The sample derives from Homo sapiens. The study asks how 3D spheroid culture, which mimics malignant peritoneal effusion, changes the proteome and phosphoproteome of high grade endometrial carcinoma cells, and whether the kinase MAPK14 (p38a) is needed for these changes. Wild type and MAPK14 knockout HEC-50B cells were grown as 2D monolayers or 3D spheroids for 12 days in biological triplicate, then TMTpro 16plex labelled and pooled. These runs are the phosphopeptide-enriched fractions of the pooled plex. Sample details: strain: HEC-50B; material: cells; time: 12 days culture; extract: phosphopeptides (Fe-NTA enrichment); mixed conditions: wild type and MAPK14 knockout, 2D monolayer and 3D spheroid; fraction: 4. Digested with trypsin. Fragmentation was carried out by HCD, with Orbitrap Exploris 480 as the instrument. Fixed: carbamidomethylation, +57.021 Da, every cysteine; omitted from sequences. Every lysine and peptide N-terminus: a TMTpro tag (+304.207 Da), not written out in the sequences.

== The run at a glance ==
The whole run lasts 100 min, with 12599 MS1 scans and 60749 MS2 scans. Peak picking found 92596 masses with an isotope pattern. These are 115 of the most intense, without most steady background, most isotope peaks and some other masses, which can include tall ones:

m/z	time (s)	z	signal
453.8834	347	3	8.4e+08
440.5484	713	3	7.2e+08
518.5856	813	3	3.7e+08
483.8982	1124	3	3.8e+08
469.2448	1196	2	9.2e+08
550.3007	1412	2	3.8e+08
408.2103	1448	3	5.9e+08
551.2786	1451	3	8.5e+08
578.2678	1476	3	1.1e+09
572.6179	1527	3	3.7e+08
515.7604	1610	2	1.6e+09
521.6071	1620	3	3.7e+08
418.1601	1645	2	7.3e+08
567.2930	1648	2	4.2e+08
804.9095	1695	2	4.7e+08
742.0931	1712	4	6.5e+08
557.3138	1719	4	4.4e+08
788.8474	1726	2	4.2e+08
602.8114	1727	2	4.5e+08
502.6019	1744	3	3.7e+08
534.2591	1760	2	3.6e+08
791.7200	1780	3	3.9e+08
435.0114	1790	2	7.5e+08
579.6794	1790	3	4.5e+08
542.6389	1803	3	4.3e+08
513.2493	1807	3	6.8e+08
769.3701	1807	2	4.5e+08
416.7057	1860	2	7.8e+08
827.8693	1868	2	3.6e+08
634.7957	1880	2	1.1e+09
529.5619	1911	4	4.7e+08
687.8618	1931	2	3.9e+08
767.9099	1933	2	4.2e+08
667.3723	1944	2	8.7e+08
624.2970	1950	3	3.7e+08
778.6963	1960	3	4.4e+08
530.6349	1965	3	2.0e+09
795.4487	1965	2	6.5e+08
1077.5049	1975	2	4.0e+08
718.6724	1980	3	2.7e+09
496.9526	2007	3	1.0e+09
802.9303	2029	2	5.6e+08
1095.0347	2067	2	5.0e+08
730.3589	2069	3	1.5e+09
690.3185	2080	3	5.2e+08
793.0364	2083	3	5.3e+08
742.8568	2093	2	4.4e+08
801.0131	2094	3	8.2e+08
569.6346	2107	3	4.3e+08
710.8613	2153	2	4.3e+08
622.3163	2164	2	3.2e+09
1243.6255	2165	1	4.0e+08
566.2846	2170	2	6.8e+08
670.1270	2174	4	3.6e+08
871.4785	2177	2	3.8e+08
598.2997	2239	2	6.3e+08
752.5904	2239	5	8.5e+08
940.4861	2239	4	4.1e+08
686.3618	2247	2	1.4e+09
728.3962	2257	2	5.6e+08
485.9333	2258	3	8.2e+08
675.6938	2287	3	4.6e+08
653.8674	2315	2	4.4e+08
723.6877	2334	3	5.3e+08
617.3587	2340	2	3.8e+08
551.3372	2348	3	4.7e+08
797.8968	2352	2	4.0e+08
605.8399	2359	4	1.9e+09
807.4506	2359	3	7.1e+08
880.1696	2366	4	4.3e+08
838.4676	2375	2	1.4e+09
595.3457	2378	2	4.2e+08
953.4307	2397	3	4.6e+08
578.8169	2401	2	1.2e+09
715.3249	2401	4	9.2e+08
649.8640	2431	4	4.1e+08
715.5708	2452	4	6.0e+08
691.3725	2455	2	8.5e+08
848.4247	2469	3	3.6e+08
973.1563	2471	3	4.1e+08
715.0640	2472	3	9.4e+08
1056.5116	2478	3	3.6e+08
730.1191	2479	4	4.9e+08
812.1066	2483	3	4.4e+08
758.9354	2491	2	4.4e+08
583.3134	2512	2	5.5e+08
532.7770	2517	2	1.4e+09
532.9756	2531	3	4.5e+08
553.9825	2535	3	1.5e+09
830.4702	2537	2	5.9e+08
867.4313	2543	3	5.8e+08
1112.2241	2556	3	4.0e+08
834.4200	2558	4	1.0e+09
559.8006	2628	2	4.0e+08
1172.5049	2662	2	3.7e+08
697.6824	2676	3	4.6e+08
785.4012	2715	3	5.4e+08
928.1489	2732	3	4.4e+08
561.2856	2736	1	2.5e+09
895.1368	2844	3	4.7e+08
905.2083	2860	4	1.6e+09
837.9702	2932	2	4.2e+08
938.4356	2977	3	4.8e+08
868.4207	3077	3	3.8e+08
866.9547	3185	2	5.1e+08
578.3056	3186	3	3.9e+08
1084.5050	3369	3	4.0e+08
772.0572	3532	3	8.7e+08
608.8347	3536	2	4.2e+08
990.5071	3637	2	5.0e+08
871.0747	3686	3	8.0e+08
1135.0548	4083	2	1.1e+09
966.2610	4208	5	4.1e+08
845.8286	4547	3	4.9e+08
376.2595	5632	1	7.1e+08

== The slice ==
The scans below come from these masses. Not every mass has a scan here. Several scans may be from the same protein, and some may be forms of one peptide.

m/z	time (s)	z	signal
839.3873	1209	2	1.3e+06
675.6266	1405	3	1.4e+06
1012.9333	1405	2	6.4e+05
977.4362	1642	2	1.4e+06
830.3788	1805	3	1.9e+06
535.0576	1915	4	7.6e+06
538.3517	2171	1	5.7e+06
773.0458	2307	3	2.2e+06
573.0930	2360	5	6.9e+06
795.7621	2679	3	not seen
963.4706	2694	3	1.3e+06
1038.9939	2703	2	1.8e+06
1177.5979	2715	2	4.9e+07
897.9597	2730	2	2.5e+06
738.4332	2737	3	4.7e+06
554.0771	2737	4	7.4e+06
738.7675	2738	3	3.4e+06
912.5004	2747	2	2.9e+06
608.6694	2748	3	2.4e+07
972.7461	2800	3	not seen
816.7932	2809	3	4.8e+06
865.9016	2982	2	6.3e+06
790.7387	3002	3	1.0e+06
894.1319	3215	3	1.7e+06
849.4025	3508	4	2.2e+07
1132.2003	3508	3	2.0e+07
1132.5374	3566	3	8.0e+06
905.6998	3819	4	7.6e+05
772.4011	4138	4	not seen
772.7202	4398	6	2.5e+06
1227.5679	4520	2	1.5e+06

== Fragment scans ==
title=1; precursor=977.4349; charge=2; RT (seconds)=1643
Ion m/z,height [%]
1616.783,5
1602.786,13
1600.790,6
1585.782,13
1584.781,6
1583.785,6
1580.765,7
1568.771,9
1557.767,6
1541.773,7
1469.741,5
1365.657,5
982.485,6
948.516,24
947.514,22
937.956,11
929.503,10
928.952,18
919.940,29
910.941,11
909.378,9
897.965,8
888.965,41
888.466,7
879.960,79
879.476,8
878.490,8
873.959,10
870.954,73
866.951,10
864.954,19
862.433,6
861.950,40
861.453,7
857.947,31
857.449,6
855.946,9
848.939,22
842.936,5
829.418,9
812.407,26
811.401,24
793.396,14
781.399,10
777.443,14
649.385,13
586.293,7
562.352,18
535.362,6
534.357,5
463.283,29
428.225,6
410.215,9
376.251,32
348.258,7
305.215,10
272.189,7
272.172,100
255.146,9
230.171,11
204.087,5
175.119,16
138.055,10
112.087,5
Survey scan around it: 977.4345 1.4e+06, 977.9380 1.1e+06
Proposed sequence: ASVSQTS[Phospho]PQSASS[Phospho]PR, very likely; or ASVSQTS[Phospho]PQSAS[Phospho]SPR, long shot
Explained peaks (first sequence): immonium R-NH3 112.087; y1 175.119; y2-NH3 255.146; y2 272.172; cleaved tag 305.215; a1 348.258; b1 376.251; y4-H3PO4 428.225; b2 463.283; a3 534.357; b3 562.352; y6-H3PO4 586.293; b4 649.385; b5 777.443; y8-H3PO4 811.401; b6 878.490; y8 909.378; b7-H3PO4 947.514; b7-H3PO4 iso1 948.516

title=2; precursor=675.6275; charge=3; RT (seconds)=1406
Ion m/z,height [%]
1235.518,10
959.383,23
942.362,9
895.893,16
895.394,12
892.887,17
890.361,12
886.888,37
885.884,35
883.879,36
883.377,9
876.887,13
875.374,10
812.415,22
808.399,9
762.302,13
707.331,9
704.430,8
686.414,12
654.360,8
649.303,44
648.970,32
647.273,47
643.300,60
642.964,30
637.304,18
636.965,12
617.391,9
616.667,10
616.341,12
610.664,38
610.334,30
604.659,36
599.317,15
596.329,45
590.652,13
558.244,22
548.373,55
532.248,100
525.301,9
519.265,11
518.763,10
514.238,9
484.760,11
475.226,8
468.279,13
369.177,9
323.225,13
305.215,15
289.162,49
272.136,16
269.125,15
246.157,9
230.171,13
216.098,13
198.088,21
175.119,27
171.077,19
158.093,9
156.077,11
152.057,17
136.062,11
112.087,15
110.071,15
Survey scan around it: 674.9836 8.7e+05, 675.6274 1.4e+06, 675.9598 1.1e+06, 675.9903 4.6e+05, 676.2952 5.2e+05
Proposed sequence: YGATDRS[Phospho]QDDGGENR, near certain
Explained peaks: immonium R-NH3 112.087; y1-NH3 158.093; y1 175.119; y2-NH3 272.136; y2 289.162; cleaved tag 305.215; b1 468.279; y4 475.226; b6^2+ 484.760; y5-H2O 514.238; b2 525.301; y5 532.248; y10-H3PO4^2+ 558.244; precursor-H3PO4^3+ 642.964; precursor-H3PO4^3+ iso1 643.300; y6 647.273; y7 762.302; b5 812.415; b14-H3PO4^2+ 876.887; y8 890.361; y9-H3PO4 959.383

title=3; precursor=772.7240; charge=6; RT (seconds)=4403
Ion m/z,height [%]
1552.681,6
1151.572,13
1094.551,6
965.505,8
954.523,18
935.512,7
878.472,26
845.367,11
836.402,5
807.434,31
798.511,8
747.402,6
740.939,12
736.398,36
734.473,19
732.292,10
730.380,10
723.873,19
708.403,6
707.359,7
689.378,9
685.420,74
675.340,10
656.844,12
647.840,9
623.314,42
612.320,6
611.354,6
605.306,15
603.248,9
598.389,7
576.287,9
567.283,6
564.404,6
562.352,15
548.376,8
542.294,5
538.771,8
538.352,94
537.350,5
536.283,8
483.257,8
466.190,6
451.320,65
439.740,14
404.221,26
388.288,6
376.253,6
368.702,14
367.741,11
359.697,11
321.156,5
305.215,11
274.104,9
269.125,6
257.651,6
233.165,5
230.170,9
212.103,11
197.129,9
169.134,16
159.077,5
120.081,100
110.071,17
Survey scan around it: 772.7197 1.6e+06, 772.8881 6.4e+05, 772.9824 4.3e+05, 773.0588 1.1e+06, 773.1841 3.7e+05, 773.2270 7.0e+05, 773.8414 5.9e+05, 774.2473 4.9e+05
Proposed sequence: ACSLAASEGLSSAQPNGPPEAEPRPPQS[Phospho]PASTASFIFSK as its M+1 isotope, long shot; or ACSLAASEGLSSAQPNGPPEAEPRPPQSPASTAS[Phospho]FIFSK as its M+1 isotope, long shot; or ACSLAASEGLSSAQPNGPPEAEPRPPQSPAS[Phospho]TASFIFSK as its M+1 isotope, long shot; or ACSLAASEGLS[Phospho]SAQPNGPPEAEPRPPQSPASTASFIFSK as its M+1 isotope, long shot
Explained peaks (first sequence): immonium F 120.081; AS internal 159.077; PN internal 212.103; PNG internal 269.125; SEG internal 274.104; cleaved tag 305.215; b1 376.253; y1 451.320; b2 536.283; y2 538.352; b3-H2O 605.306; b3 623.314; y3 685.420; a4 708.403; b4 736.398; y4 798.511; b5 807.434; b6 878.472; b7 965.505; b8 1094.551; b9 1151.572

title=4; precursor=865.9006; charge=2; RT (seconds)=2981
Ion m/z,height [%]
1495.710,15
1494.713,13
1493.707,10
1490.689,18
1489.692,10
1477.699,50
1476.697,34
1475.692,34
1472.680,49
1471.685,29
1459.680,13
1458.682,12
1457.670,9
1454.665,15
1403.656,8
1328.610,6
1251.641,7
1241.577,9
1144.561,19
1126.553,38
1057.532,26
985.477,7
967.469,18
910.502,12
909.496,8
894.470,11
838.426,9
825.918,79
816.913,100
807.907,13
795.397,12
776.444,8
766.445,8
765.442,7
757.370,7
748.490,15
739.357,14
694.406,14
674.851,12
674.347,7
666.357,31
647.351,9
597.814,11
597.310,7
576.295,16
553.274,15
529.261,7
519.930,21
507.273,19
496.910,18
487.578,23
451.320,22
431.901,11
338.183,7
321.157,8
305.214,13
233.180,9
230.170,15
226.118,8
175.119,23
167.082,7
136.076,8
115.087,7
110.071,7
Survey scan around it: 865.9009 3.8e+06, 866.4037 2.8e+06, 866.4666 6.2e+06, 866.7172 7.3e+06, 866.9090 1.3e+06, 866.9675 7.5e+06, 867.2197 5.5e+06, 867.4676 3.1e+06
Proposed sequence: SDS[Phospho]YVELSQYR, near certain
Explained peaks: immonium Y 136.076; y1 175.119; cleaved tag 305.214; y2-NH3 321.157; y2 338.183; b2 507.273; y4 553.274; b3-H3PO4 576.295; y5 666.357; b4-H3PO4 739.357; y6 795.397; precursor-H3PO4^2+ 816.913; b5-H3PO4 838.426; y7 894.470; b6-H3PO4 967.469; y8 1057.532; y9-H3PO4 1126.553; y10-H3PO4 1241.577

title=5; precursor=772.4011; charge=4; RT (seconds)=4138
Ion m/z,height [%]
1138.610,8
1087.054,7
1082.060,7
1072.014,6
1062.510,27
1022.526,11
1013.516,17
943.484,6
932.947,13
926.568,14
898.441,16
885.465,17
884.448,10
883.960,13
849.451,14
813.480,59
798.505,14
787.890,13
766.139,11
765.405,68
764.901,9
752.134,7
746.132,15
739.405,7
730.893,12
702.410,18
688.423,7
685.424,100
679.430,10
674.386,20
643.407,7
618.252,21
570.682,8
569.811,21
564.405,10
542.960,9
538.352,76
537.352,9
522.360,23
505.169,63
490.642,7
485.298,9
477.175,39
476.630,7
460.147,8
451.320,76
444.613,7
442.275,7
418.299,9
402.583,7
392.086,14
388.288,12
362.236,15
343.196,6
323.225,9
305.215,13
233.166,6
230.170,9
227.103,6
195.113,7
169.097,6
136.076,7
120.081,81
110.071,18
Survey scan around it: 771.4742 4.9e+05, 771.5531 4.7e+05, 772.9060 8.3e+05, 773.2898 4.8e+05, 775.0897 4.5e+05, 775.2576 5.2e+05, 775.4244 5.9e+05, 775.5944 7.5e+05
Proposed sequence: GPPEAEPRPPQS[Phospho]PASTASFIFSK, near certain
Explained peaks: immonium F 120.081; PA internal 169.097; PP internal 195.113; PE internal 227.103; cleaved tag 305.215; b1 362.236; y1 451.320; y2 538.352; b8^2+ 569.811; y3 685.424; b11^2+ 730.893; b12-H3PO4^2+ 765.405; y4 798.505; b14-H3PO4^2+ 849.451; b6 885.465; b14^2+ 898.441; b15-H2O^2+ 932.947; b16-H3PO4^2+ 943.484; b18-H3PO4^2+ 1022.526; b18-H2O^2+ 1062.510; b8 1138.610

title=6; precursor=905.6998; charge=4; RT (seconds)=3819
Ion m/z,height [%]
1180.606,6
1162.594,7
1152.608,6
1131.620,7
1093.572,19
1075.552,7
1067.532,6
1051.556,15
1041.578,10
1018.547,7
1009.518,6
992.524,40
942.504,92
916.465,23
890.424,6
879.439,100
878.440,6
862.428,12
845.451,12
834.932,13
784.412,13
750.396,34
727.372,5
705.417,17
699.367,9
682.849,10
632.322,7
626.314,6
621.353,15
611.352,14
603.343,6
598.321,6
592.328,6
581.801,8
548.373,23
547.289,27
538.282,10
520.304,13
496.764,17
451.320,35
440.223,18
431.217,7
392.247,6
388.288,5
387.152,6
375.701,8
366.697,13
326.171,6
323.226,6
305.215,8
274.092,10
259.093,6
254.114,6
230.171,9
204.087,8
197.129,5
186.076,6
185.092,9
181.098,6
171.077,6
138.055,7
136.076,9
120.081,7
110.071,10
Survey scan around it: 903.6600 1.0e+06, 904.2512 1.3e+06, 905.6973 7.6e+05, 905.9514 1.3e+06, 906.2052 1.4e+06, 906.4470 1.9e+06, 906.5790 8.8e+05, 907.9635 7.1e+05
Proposed sequence: MVFYFTSSSVN[Deamidated]S[Phospho]SAYTIYMGKDK, long shot; or MVFYFTSSSVNS[Phospho]SAYTIYMGKDK as its M+1 isotope, long shot; or MVFYFTSSSVNSS[Phospho]AYTIYMGKDK as its M+1 isotope, long shot; or MVFYFTSSSVNSSAYTIY[Phospho]MGKDK as its M+1 isotope, long shot
Explained peaks (first sequence): immonium F 120.081; immonium Y 136.076; cleaved tag 305.215; y1 451.320; b4 845.451; b5 992.524; b6-H2O 1075.552; b6 1093.572; a7 1152.608; b7-H2O 1162.594; b7 1180.606

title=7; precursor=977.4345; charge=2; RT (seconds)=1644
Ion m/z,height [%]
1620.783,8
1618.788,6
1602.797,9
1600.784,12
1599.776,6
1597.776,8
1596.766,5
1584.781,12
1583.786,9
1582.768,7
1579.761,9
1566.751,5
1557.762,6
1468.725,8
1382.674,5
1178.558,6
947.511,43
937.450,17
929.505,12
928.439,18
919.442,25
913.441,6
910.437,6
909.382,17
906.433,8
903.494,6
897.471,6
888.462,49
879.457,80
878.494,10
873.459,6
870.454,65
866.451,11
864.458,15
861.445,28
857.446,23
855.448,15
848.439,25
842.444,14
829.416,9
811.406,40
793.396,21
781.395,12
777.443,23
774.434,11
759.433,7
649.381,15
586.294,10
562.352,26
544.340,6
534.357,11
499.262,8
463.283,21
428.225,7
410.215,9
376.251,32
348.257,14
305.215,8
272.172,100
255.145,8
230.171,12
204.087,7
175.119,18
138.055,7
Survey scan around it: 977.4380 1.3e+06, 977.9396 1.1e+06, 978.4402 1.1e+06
Same precursor as scan 1 and at about the same time. Shared peaks include that scan's b2, b3, b4, b5, b6, y1, y2 and y8.
Proposed sequence: ASVSQTS[Phospho]PQSASS[Phospho]PR, very likely; or ASVSQTS[Phospho]PQSAS[Phospho]SPR, long shot
Explained peaks (first sequence): y1 175.119; y2-NH3 255.145; y2 272.172; cleaved tag 305.215; a1 348.257; b1 376.251; y4-H3PO4 428.225; b2 463.283; y5-H3PO4 499.262; a3 534.357; b3-H2O 544.340; b3 562.352; y6-H3PO4 586.294; b4 649.381; b5-H2O 759.433; b5 777.443; y8-H3PO4 811.406; b6 878.494; y8 909.382; precursor-H3PO4^2+ 928.439; b7-H3PO4 947.511

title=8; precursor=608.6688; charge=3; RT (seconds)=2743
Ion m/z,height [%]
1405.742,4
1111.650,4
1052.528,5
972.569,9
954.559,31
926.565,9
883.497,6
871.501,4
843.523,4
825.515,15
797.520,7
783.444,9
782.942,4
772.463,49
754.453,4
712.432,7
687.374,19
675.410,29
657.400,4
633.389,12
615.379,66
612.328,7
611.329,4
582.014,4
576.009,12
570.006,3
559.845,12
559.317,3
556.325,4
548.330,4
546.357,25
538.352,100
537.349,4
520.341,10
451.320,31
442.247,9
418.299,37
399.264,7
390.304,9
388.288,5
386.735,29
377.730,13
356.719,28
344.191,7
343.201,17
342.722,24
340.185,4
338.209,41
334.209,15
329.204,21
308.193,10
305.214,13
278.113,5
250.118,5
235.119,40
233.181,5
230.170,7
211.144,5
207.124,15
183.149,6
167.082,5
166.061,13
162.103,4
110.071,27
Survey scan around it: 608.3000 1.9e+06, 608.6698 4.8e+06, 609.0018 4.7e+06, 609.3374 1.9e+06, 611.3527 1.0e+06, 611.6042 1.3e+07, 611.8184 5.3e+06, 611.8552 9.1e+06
Proposed sequence: LQS[Phospho]PLEPHSK, near certain
Explained peaks: immonium H 110.071; PL-CO internal 183.149; PH-CO internal 207.124; PL internal 211.144; PH internal 235.119; cleaved tag 305.214; y3-H2O^2+ 329.204; y3^2+ 338.209; PLE internal 340.185; y4-H2O^2+ 377.730; y4^2+ 386.735; a1 390.304; b1 418.299; y5-H2O^2+ 442.247; y1 451.320; y2-H2O 520.341; y2 538.352; b2 546.357; y7^2+ 556.325; precursor-H3PO4^3+ 576.009; b3-H3PO4 615.379; y3-H2O 657.400; y3 675.410; b4-H3PO4 712.432; y4-H2O 754.453; y4 772.463; b5-H3PO4 825.515; y5-H2O 883.497; b6-H3PO4 954.559; b6 1052.528; y7 1111.650

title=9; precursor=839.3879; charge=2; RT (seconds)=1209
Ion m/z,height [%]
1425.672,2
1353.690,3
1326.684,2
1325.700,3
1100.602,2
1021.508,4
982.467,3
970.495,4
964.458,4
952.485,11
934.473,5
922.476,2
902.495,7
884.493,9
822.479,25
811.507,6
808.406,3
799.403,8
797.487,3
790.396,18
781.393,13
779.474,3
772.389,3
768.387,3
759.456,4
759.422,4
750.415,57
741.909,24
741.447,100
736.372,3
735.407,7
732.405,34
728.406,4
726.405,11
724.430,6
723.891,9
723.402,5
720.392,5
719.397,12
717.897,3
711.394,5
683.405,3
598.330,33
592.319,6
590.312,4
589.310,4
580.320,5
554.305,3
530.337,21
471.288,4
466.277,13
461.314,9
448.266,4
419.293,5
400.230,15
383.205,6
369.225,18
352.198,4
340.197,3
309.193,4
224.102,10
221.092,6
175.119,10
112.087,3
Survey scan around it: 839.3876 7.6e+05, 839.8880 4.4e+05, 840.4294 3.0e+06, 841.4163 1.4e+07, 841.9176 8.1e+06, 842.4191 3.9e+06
Proposed sequence: RS[Phospho]PT[Phospho]SSPTPQR, toss-up; or RS[Phospho]PTSS[Phospho]PTPQR, toss-up; or RS[Phospho]PTSSPT[Phospho]PQR, long shot
Explained peaks (first sequence): immonium R-NH3 112.087; y1 175.119; y3-NH3 383.205; y3 400.230; b1 461.314; b2-H3PO4 530.337; y5-H2O 580.320; y5 598.330; y7 772.389; precursor-H3PO4^2+ 790.396; b4-H3PO4 808.406; y9-H3PO4 952.485; b6-H3PO4 982.467

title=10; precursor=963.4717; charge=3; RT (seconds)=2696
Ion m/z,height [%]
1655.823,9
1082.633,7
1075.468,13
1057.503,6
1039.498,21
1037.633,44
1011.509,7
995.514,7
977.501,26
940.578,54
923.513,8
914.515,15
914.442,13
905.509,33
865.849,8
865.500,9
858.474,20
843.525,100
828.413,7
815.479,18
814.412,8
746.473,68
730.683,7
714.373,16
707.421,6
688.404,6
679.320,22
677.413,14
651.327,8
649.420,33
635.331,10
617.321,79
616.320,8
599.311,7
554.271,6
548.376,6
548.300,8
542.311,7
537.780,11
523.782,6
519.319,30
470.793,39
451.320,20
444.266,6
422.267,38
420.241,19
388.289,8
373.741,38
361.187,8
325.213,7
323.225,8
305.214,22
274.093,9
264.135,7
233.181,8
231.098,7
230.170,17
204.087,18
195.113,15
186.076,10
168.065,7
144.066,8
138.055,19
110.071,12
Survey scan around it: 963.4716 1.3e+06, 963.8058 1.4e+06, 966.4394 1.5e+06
Proposed sequence: DQS[Phospho]PPPS[Phospho]PPPSYHPPPPPTK, very likely
Explained peaks: immonium H 110.071; PP internal 195.113; cleaved tag 305.214; y3^2+ 325.213; y4^2+ 373.741; b1 420.241; y5^2+ 422.267; y1 451.320; y6^2+ 470.793; y7^2+ 519.319; b2 548.300; b3-H3PO4 617.321; y3 649.420; PPPSYH internal 679.320; b4-H3PO4 714.373; y4 746.473; y5 843.525; y13^2+ 858.474; y6 940.578; y7 1037.633; b7-H3PO4 1075.468

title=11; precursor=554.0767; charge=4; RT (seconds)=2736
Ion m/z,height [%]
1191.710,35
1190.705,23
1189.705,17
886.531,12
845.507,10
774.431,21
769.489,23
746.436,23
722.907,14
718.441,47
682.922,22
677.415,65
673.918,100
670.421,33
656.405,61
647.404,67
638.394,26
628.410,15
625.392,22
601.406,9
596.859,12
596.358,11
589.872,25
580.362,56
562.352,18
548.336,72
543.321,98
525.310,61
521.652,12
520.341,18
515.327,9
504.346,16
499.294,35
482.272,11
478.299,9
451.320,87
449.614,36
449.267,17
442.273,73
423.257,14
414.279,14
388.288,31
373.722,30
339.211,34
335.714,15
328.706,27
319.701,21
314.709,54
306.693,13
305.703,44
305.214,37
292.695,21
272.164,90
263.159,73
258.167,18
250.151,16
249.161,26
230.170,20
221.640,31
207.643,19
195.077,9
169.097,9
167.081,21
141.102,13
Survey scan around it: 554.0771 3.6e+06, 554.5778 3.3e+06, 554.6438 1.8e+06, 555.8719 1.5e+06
Proposed sequence: HTIIPAKS[Phospho]PEK, near certain
Explained peaks: PA-CO internal 141.102; PA internal 169.097; b1^2+ 221.640; b2-H2O^2+ 263.159; b2^2+ 272.164; cleaved tag 305.214; b3-H2O^2+ 319.701; b3^2+ 328.706; y3^2+ 339.211; y4-H3PO4^2+ 373.722; a1 414.279; b1 442.273; y1 451.320; y7^3+ 482.272; AK internal 504.346; a2 515.327; b2-H2O 525.310; b2 543.321; y2-H2O 562.352; y2 580.362; y5-H3PO4^2+ 589.872; y6-H3PO4^2+ 625.392; a3 628.410; b3-H2O 638.394; b3 656.405; y7-H3PO4^2+ 673.918; y3 677.415; y7^2+ 722.907; y4-H3PO4 746.436; b4 769.489

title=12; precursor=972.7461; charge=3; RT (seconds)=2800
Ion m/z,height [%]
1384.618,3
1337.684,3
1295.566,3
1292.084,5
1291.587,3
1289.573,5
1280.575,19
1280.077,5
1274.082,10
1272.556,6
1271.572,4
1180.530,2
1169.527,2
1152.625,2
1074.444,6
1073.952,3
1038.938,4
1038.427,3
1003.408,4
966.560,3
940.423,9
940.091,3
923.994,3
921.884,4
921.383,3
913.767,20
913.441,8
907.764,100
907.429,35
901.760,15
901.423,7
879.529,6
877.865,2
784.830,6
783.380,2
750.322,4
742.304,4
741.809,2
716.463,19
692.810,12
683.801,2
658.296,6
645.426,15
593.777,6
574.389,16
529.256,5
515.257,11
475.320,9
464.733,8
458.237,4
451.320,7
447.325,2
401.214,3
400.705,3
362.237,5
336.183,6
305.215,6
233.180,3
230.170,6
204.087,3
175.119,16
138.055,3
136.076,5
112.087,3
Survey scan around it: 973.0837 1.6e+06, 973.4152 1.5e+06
Proposed sequence: GLVAAYSGES[Phospho]DS[Phospho]EEEQERGGPER, near certain
Explained peaks: immonium R-NH3 112.087; immonium Y 136.076; y1 175.119; cleaved tag 305.215; y6^2+ 336.183; b1 362.237; y7^2+ 400.705; y3 401.214; a2 447.325; y4 458.237; y8^2+ 464.733; b2 475.320; y5 515.257; y9^2+ 529.256; b3 574.389; y10^2+ 593.777; b4 645.426; y11^2+ 658.296; y12-H3PO4^2+ 692.810; b5 716.463; y13-H3PO4^2+ 750.322; y7-NH3 783.380; b6 879.529; precursor-H3PO4^3+ 940.091; precursor-H3PO4^3+ iso1 940.423; b7 966.560; b9 1152.625; y10-NH3 1169.527; y12-H3PO4 1384.618

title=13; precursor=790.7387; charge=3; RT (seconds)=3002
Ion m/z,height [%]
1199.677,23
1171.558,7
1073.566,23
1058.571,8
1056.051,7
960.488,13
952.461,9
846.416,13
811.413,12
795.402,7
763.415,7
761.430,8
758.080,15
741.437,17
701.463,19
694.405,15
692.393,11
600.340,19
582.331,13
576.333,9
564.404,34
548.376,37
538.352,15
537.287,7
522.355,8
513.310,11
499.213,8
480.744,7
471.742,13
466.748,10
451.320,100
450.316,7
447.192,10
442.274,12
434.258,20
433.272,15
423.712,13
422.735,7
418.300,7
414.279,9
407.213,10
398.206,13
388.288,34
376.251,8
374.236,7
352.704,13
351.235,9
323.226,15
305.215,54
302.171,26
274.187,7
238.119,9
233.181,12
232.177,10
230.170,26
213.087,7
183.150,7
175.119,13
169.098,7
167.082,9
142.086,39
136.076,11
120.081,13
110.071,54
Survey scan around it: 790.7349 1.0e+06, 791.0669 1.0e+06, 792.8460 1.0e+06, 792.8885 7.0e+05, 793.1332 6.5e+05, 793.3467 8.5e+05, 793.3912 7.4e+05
Proposed sequence: HAS[Phospho]SGSFLPSANEHLK, likely; or HASS[Phospho]GSFLPSANEHLK, long shot; or HASSGS[Phospho]FLPSANEHLK, long shot
Explained peaks (first sequence): immonium H 110.071; immonium F 120.081; cleaved tag 305.215; y3^2+ 351.235; b6-H3PO4^2+ 407.213; a1 414.279; b1 442.274; b6-H2O^2+ 447.192; y1 451.320; b7-H3PO4^2+ 480.744; PSANE internal 499.213; b2 513.310; b8-H3PO4^2+ 537.287; y2 564.404; b3-H3PO4 582.331; y8^2+ 600.340; y3 701.463; precursor-H3PO4^3+ 758.080; b7-H3PO4 960.488; b8-H3PO4 1073.566; b8 1171.558; y8 1199.677

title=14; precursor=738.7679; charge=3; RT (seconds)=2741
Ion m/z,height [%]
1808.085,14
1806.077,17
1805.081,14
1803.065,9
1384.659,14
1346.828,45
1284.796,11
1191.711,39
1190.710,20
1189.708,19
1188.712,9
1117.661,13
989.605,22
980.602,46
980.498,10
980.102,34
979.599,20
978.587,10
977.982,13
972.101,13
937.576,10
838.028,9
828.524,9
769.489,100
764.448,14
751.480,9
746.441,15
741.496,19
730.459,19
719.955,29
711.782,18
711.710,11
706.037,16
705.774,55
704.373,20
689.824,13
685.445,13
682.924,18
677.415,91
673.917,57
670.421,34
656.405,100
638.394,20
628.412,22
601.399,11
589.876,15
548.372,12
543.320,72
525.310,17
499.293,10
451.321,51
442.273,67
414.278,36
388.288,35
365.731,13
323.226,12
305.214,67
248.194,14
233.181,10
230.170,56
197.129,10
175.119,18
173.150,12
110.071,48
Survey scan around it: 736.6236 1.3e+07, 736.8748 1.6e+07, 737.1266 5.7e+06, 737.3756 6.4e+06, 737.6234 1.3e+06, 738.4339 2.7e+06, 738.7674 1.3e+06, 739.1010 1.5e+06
Proposed sequence: HTIIPAKS[Phospho]PEK as its M+1 isotope, near certain
Explained peaks: immonium H 110.071; cleaved tag 305.214; a1 414.278; b1 442.273; y1 451.321; b2-H2O 525.310; b2 543.320; y5-H3PO4^2+ 589.876; PAK internal 601.399; a3 628.412; b3-H2O 638.394; b3 656.405; y7-H3PO4^2+ 673.917; y3 677.415; b7^2+ 685.445; precursor-H3PO4^3+ 705.774; b8-H3PO4^2+ 719.955; y8-H3PO4^2+ 730.459; a4 741.496; y4-H3PO4 746.441; b4-H2O 751.480; b4 769.489; b6 937.576; y7-H3PO4 1346.828

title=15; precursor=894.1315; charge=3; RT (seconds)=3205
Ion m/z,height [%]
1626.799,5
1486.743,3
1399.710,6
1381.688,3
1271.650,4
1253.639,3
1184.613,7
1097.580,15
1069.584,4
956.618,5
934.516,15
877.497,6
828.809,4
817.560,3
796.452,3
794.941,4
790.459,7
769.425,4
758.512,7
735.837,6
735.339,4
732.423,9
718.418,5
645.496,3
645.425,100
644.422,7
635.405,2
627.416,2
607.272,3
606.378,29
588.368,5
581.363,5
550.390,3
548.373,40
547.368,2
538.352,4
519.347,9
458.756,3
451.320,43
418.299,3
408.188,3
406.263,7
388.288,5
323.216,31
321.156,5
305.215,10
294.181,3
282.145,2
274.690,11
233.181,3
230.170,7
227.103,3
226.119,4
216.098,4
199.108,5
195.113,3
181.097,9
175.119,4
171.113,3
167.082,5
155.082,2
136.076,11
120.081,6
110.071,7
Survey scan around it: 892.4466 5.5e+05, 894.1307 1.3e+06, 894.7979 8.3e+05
Proposed sequence: TLSPSSGYSSQSGT[Phospho]PTLPPK, very likely; or TLSPSSGYSSQS[Phospho]GTPTLPPK, long shot
Explained peaks (first sequence): immonium Y 136.076; PT-CO internal 171.113; PT-H2O internal 181.097; PP internal 195.113; PT internal 199.108; SQ internal 216.098; y2^2+ 274.690; cleaved tag 305.215; y3^2+ 323.216; b1 406.263; y1 451.320; b2 519.347; y2 548.373; b3-H2O 588.368; b3 606.378; y3-H2O 627.416; y3 645.425; y4 758.512; b5 790.459; b6 877.497; b7 934.516; y6 956.618; a8 1069.584; b8 1097.580; b9 1184.613; b10-H2O 1253.639; b10 1271.650; b11-H2O 1381.688; b11 1399.710; b12 1486.743; b14-H3PO4 1626.799

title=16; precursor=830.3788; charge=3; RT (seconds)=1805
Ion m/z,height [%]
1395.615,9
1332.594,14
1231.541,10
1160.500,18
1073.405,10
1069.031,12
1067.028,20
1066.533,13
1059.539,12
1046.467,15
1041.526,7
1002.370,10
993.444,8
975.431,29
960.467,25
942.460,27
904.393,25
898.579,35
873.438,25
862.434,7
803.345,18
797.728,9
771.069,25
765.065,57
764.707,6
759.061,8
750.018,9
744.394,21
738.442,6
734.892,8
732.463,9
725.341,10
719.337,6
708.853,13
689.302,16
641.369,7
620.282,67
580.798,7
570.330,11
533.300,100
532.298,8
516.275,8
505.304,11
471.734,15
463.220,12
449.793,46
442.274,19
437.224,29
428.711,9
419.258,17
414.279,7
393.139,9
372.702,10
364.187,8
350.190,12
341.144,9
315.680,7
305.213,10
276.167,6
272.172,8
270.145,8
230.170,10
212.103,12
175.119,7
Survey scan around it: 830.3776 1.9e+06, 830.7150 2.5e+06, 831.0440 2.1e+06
Proposed sequence: NNPNESVTANAATNS[Phospho]PSCTR, very likely
Explained peaks: y1 175.119; NP internal 212.103; y2 276.167; cleaved tag 305.213; PNE internal 341.144; b1 419.258; a2 505.304; b2-NH3 516.275; b2 533.300; y5 620.282; y6-H3PO4 689.302; b4 744.394; y7-H3PO4 803.345; b5 873.438; y8-H3PO4 904.393; b6-H2O 942.460; b6 960.467; y9-H3PO4 975.431; y8 1002.370; b7-H2O 1041.526; y10-H3PO4 1046.467; b7 1059.539; y9 1073.405; y11-H3PO4 1160.500; y12-H3PO4 1231.541; y13-H3PO4 1332.594

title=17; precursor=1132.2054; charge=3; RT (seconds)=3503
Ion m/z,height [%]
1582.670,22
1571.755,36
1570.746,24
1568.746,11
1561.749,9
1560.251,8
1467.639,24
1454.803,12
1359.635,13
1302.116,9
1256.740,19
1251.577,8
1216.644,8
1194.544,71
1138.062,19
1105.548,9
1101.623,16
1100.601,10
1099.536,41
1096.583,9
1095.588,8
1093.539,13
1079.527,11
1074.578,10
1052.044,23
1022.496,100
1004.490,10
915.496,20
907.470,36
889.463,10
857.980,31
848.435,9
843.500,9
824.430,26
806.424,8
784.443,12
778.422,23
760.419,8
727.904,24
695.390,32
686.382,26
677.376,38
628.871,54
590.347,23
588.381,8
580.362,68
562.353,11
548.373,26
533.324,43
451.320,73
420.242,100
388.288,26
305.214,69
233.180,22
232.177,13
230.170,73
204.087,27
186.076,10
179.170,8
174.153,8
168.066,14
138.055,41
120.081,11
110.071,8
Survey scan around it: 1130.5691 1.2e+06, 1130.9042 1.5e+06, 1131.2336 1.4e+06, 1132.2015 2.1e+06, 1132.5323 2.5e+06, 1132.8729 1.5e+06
Proposed sequence: DLGSTEDGDGTDDFLT[Phospho]DKEDEK, near certain
Explained peaks: immonium F 120.081; cleaved tag 305.214; b1 420.242; y1 451.320; b2 533.324; a3 562.353; y2 580.362; b3 590.347; y5^2+ 628.871; b4 677.376; y6^2+ 686.382; y3 695.390; y7-H3PO4^2+ 727.904; b5-H2O 760.419; b5 778.422; y8-H3PO4^2+ 784.443; y4-H2O 806.424; y4 824.430; y9-H3PO4^2+ 857.980; b6-H2O 889.463; b6 907.470; y10-H3PO4^2+ 915.496; b7-H2O 1004.490; b7 1022.496; y13-H3PO4^2+ 1052.044; b8 1079.527; precursor-H3PO4^3+ 1099.536; y15-H3PO4^2+ 1138.062; b9 1194.544; b10 1251.577; y5 1256.740; y7-H3PO4 1454.803; b12 1467.639; b13 1582.670

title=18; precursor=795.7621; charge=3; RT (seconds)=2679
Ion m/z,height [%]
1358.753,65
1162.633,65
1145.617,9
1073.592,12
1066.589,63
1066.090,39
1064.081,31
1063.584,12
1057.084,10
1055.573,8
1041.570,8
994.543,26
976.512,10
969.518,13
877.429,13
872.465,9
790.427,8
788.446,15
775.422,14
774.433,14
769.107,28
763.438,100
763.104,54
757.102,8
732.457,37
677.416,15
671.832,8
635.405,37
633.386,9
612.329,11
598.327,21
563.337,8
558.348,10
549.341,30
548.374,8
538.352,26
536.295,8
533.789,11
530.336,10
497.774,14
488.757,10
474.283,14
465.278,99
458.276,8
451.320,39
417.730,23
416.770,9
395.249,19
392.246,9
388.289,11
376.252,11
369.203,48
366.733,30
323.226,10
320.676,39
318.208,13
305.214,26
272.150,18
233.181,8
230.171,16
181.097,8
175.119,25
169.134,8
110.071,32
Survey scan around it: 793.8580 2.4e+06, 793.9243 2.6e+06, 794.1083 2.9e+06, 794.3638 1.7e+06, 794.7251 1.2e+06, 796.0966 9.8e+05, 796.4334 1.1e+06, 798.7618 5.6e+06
Proposed sequence: ALSGRAS[Phospho]PVPAPSSGLHAAVR, very likely
Explained peaks: immonium H 110.071; y1 175.119; cleaved tag 305.214; b1 376.252; b5^2+ 395.249; b7-H3PO4^2+ 465.278; y10^2+ 497.774; y5-NH3 536.295; a3 548.374; b9-H3PO4^2+ 563.337; b9^2+ 612.329; b4 633.386; precursor-H3PO4^3+ 763.104; precursor-H3PO4^3+ iso1 763.438; b17-H2O^2+ 976.512; y10 994.543; y12-NH3 1145.617; y12 1162.633; y14 1358.753

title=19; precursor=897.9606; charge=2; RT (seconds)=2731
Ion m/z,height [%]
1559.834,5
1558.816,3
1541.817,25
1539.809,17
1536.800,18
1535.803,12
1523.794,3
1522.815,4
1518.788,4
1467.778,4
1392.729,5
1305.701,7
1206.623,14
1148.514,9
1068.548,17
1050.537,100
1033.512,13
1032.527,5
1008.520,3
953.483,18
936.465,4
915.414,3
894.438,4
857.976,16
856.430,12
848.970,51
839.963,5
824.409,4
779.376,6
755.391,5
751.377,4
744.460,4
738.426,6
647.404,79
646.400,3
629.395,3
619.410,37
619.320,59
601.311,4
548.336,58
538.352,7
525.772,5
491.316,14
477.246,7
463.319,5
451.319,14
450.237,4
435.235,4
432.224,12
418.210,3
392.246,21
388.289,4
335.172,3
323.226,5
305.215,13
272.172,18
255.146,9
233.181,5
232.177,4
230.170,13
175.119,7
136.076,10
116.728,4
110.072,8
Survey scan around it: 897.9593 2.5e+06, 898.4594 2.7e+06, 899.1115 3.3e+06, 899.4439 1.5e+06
Proposed sequence: SVGVPPPAS[Phospho]PSYPR, near certain
Explained peaks: immonium Y 136.076; y1 175.119; y2-NH3 255.146; y2 272.172; cleaved tag 305.215; b1 392.246; y3-NH3 418.210; y3 435.235; a2 463.319; y9-H3PO4^2+ 477.246; b2 491.316; y10-H3PO4^2+ 525.772; b3 548.336; y5-H2O 601.311; y5 619.320; a4 619.410; b4-H2O 629.395; b4 647.404; b5 744.460; precursor-H3PO4^2+ 848.970; y8-H3PO4 856.430; y9-H3PO4 953.483; y10-H3PO4 1050.537; y10 1148.514; y12-H3PO4 1206.623; y13-H3PO4 1305.701; b13-H3PO4 1522.815

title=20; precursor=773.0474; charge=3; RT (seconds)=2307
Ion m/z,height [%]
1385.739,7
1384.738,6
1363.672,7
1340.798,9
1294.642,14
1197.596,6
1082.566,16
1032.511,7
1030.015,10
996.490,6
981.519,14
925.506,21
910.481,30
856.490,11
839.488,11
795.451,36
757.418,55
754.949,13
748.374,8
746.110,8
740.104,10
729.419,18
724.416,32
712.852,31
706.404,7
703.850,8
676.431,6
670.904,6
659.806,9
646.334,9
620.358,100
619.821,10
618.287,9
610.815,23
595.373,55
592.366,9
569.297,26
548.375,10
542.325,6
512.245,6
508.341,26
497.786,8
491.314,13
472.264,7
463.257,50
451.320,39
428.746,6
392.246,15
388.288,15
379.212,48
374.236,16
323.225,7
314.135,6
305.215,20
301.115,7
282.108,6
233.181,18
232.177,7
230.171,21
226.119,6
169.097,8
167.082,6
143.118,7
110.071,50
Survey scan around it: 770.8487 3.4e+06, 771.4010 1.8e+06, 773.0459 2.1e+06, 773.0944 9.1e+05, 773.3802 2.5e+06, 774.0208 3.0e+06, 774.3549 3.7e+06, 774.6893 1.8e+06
Proposed sequence: SVEHVS[Phospho]PDTADAESGK, near certain
Explained peaks: immonium H 110.071; cleaved tag 305.215; PDT internal 314.135; b4^2+ 379.212; b1 392.246; b5^2+ 428.746; y1 451.320; b6-H3PO4^2+ 463.257; b2 491.314; y2 508.341; b6^2+ 512.245; b8-H3PO4^2+ 569.297; a3 592.366; y3 595.373; b8^2+ 618.287; b9-H3PO4^2+ 619.821; b3 620.358; b9-H2O^2+ 659.806; y4-H2O 706.404; b11-H3PO4^2+ 712.852; y4 724.416; a4 729.419; b12-H3PO4^2+ 748.374; b4 757.418; y5 795.451; b5 856.490; y6 910.481; b6-H3PO4 925.506; y7 981.519; y8 1082.566; y9 1197.596; y10 1294.642; y11-H3PO4 1363.672

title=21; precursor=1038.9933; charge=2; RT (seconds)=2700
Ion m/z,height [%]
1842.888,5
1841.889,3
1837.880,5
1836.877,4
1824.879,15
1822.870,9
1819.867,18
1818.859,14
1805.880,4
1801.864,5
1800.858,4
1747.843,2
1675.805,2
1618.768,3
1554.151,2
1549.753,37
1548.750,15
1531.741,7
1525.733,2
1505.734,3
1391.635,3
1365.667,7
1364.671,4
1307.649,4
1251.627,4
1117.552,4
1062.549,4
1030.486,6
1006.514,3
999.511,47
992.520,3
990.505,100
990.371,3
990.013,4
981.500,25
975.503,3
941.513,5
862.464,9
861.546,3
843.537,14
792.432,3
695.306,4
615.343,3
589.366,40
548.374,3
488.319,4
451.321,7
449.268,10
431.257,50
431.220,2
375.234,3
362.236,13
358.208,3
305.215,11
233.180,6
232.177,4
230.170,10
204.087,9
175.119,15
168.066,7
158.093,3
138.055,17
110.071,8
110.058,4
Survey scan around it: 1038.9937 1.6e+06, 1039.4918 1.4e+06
Proposed sequence: GS[Phospho]PSGGSTAEASDTLSIR, near certain
Explained peaks: y1-NH3 158.093; y1 175.119; cleaved tag 305.215; y3-NH3 358.208; b1 362.236; y3 375.234; b2-H3PO4 431.257; y4 488.319; y5 589.366; b4-H3PO4 615.343; b4-H2O 695.306; y8 862.464; precursor-H3PO4^2+ 990.013; precursor-NH3^2+ 1030.486; y10 1062.549; b10-H3PO4 1117.552; y13 1307.649; y14 1364.671; y16-NH3 1531.741; y16 1548.750

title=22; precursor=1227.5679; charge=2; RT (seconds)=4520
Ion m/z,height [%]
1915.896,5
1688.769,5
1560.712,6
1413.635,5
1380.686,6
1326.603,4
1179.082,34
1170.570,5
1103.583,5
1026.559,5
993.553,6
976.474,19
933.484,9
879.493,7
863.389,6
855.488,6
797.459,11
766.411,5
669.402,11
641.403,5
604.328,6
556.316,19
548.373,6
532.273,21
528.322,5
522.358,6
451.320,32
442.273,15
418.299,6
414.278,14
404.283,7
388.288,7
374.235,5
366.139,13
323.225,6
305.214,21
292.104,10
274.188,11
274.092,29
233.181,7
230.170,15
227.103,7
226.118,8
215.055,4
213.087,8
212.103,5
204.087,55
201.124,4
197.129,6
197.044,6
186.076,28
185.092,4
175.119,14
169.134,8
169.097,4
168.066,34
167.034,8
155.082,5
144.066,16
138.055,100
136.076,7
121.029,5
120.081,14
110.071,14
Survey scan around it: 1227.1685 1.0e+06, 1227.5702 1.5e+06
Proposed sequence: HNIQFSSFDIFS[Phospho]DEEVR, near certain
Explained peaks: immonium H 110.071; immonium F 120.081; y1 175.119; y2 274.188; cleaved tag 305.214; a1 414.278; b1 442.273; a2 528.322; y4 532.273; b2 556.316; a3 641.403; b3 669.402; b4 797.459; y7-H3PO4 863.389; y8-H3PO4 976.474; b9 1380.686

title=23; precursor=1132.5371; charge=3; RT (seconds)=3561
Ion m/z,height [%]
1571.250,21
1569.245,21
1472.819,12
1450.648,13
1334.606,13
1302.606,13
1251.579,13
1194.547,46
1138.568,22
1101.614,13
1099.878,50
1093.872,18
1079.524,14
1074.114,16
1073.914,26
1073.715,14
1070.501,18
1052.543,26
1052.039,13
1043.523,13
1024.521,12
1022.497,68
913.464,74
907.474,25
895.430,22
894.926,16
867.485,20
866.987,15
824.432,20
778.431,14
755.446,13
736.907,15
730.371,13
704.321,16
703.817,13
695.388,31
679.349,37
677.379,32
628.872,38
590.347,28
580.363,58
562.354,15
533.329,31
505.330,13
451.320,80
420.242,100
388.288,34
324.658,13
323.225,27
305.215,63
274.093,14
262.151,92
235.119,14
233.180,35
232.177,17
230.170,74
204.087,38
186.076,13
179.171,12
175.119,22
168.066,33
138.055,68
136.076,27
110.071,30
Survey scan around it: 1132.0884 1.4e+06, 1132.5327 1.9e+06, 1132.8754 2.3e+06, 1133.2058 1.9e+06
Proposed sequence: DLGSTEDGDGT[Phospho]DDFLTDKEDEK as its M+1 isotope, near certain
Explained peaks: cleaved tag 305.215; b1 420.242; y1 451.320; a2 505.330; b2 533.329; a3 562.354; y2 580.363; b3 590.347; y5^2+ 628.872; b4 677.379; y3 695.388; y7^2+ 736.907; b5 778.431; y4 824.432; y9^2+ 866.987; y9^2+ iso1 867.485; b6 907.474; b7 1022.497; y13-H3PO4^2+ 1052.039; y13-H3PO4^2+ iso1 1052.543; b8 1079.524; b9 1194.547; b10 1251.579; b11-H3PO4 1334.606; y7 1472.819

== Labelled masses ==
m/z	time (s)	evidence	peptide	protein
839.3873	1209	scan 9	RS[Phospho]PT[Phospho]SSPTPQR (site uncertain)	DNM1
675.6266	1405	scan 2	YGATDRS[Phospho]QDDGGENR	RBM10
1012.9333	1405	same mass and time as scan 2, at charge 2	YGATDRS[Phospho]QDDGGENR	RBM10
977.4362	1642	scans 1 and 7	ASVSQTS[Phospho]PQSASS[Phospho]PR (site uncertain)	RB1CC1
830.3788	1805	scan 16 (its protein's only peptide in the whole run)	NNPNESVTANAATNS[Phospho]PSCTR	SECISBP2 (rests on one peptide)
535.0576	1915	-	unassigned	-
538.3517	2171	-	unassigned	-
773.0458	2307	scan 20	SVEHVS[Phospho]PDTADAESGK	RB1CC1
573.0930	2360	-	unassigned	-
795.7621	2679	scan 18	ALSGRAS[Phospho]PVPAPSSGLHAAVR	NHSL3
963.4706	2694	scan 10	DQS[Phospho]PPPS[Phospho]PPPSYHPPPPPTK	NHSL3
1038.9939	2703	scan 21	GS[Phospho]PSGGSTAEASDTLSIR	NHSL3
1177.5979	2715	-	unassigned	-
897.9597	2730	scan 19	SVGVPPPAS[Phospho]PSYPR	NHSL3
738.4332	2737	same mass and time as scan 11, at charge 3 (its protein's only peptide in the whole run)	HTIIPAKS[Phospho]PEK	MYOF (rests on one peptide)
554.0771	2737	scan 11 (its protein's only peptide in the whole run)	HTIIPAKS[Phospho]PEK	MYOF (rests on one peptide)
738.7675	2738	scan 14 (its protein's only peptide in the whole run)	HTIIPAKS[Phospho]PEK as its M+1 isotope	MYOF (rests on one peptide)
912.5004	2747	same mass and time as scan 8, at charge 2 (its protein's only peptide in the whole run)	LQS[Phospho]PLEPHSK	RGL2 (rests on one peptide)
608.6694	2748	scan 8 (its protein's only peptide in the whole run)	LQS[Phospho]PLEPHSK	RGL2 (rests on one peptide)
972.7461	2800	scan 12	GLVAAYSGES[Phospho]DS[Phospho]EEEQERGGPER	RBM10
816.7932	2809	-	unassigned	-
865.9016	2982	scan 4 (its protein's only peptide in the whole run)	SDS[Phospho]YVELSQYR	NCBP2 (rests on one peptide)
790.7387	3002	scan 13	HAS[Phospho]SGSFLPSANEHLK (site uncertain)	GLRX3
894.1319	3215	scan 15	TLSPSSGYSSQSGT[Phospho]PTLPPK (site uncertain)	NHSL3
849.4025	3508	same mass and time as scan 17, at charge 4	DLGSTEDGDGTDDFLT[Phospho]DKEDEK	SURF2
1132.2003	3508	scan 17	DLGSTEDGDGTDDFLT[Phospho]DKEDEK	SURF2
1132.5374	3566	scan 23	DLGSTEDGDGT[Phospho]DDFLTDKEDEK as its M+1 isotope	SURF2
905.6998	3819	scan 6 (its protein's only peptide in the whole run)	MVFYFTSSSVN[Deamidated]S[Phospho]SAYTIYMGKDK (only a guess)	CCDC25, if the peptide is right (rests on one peptide)
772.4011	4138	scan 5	GPPEAEPRPPQS[Phospho]PASTASFIFSK	NHSL3
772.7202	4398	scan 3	ACSLAASEGLSSAQPNGPPEAEPRPPQS[Phospho]PASTASFIFSK as its M+1 isotope (only a guess)	NHSL3, if the peptide is right
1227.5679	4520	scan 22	HNIQFSSFDIFS[Phospho]DEEVR	GLRX3

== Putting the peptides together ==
- Scans 1, 7 and 20: 2 peptides of RB1-inducible coiled-coil protein 1 (RB1CC1, Q8TDY2). These scans cover residues 261-276 and 641-655 of its 1594 residues.
- Scans 2 and 12: 2 peptides of RNA-binding protein 10 (RBM10, P98175). These scans cover residues 16-30 and 727-749 of its 930 residues.
- Scans 5, 10, 15, 18, 19 and 21: 6 peptides of NHS-like protein 3 (NHSL3, Q9P206). These scans cover residues 403-420, 518-537, 667-686, 856-876, 895-917 and 971-984 of its 1035 residues. Scan 3 may belong here too.
- Scans 13 and 22: 2 peptides of Glutaredoxin-3 (GLRX3, O76003). These scans cover residues 115-130 and 172-188 of its 335 residues.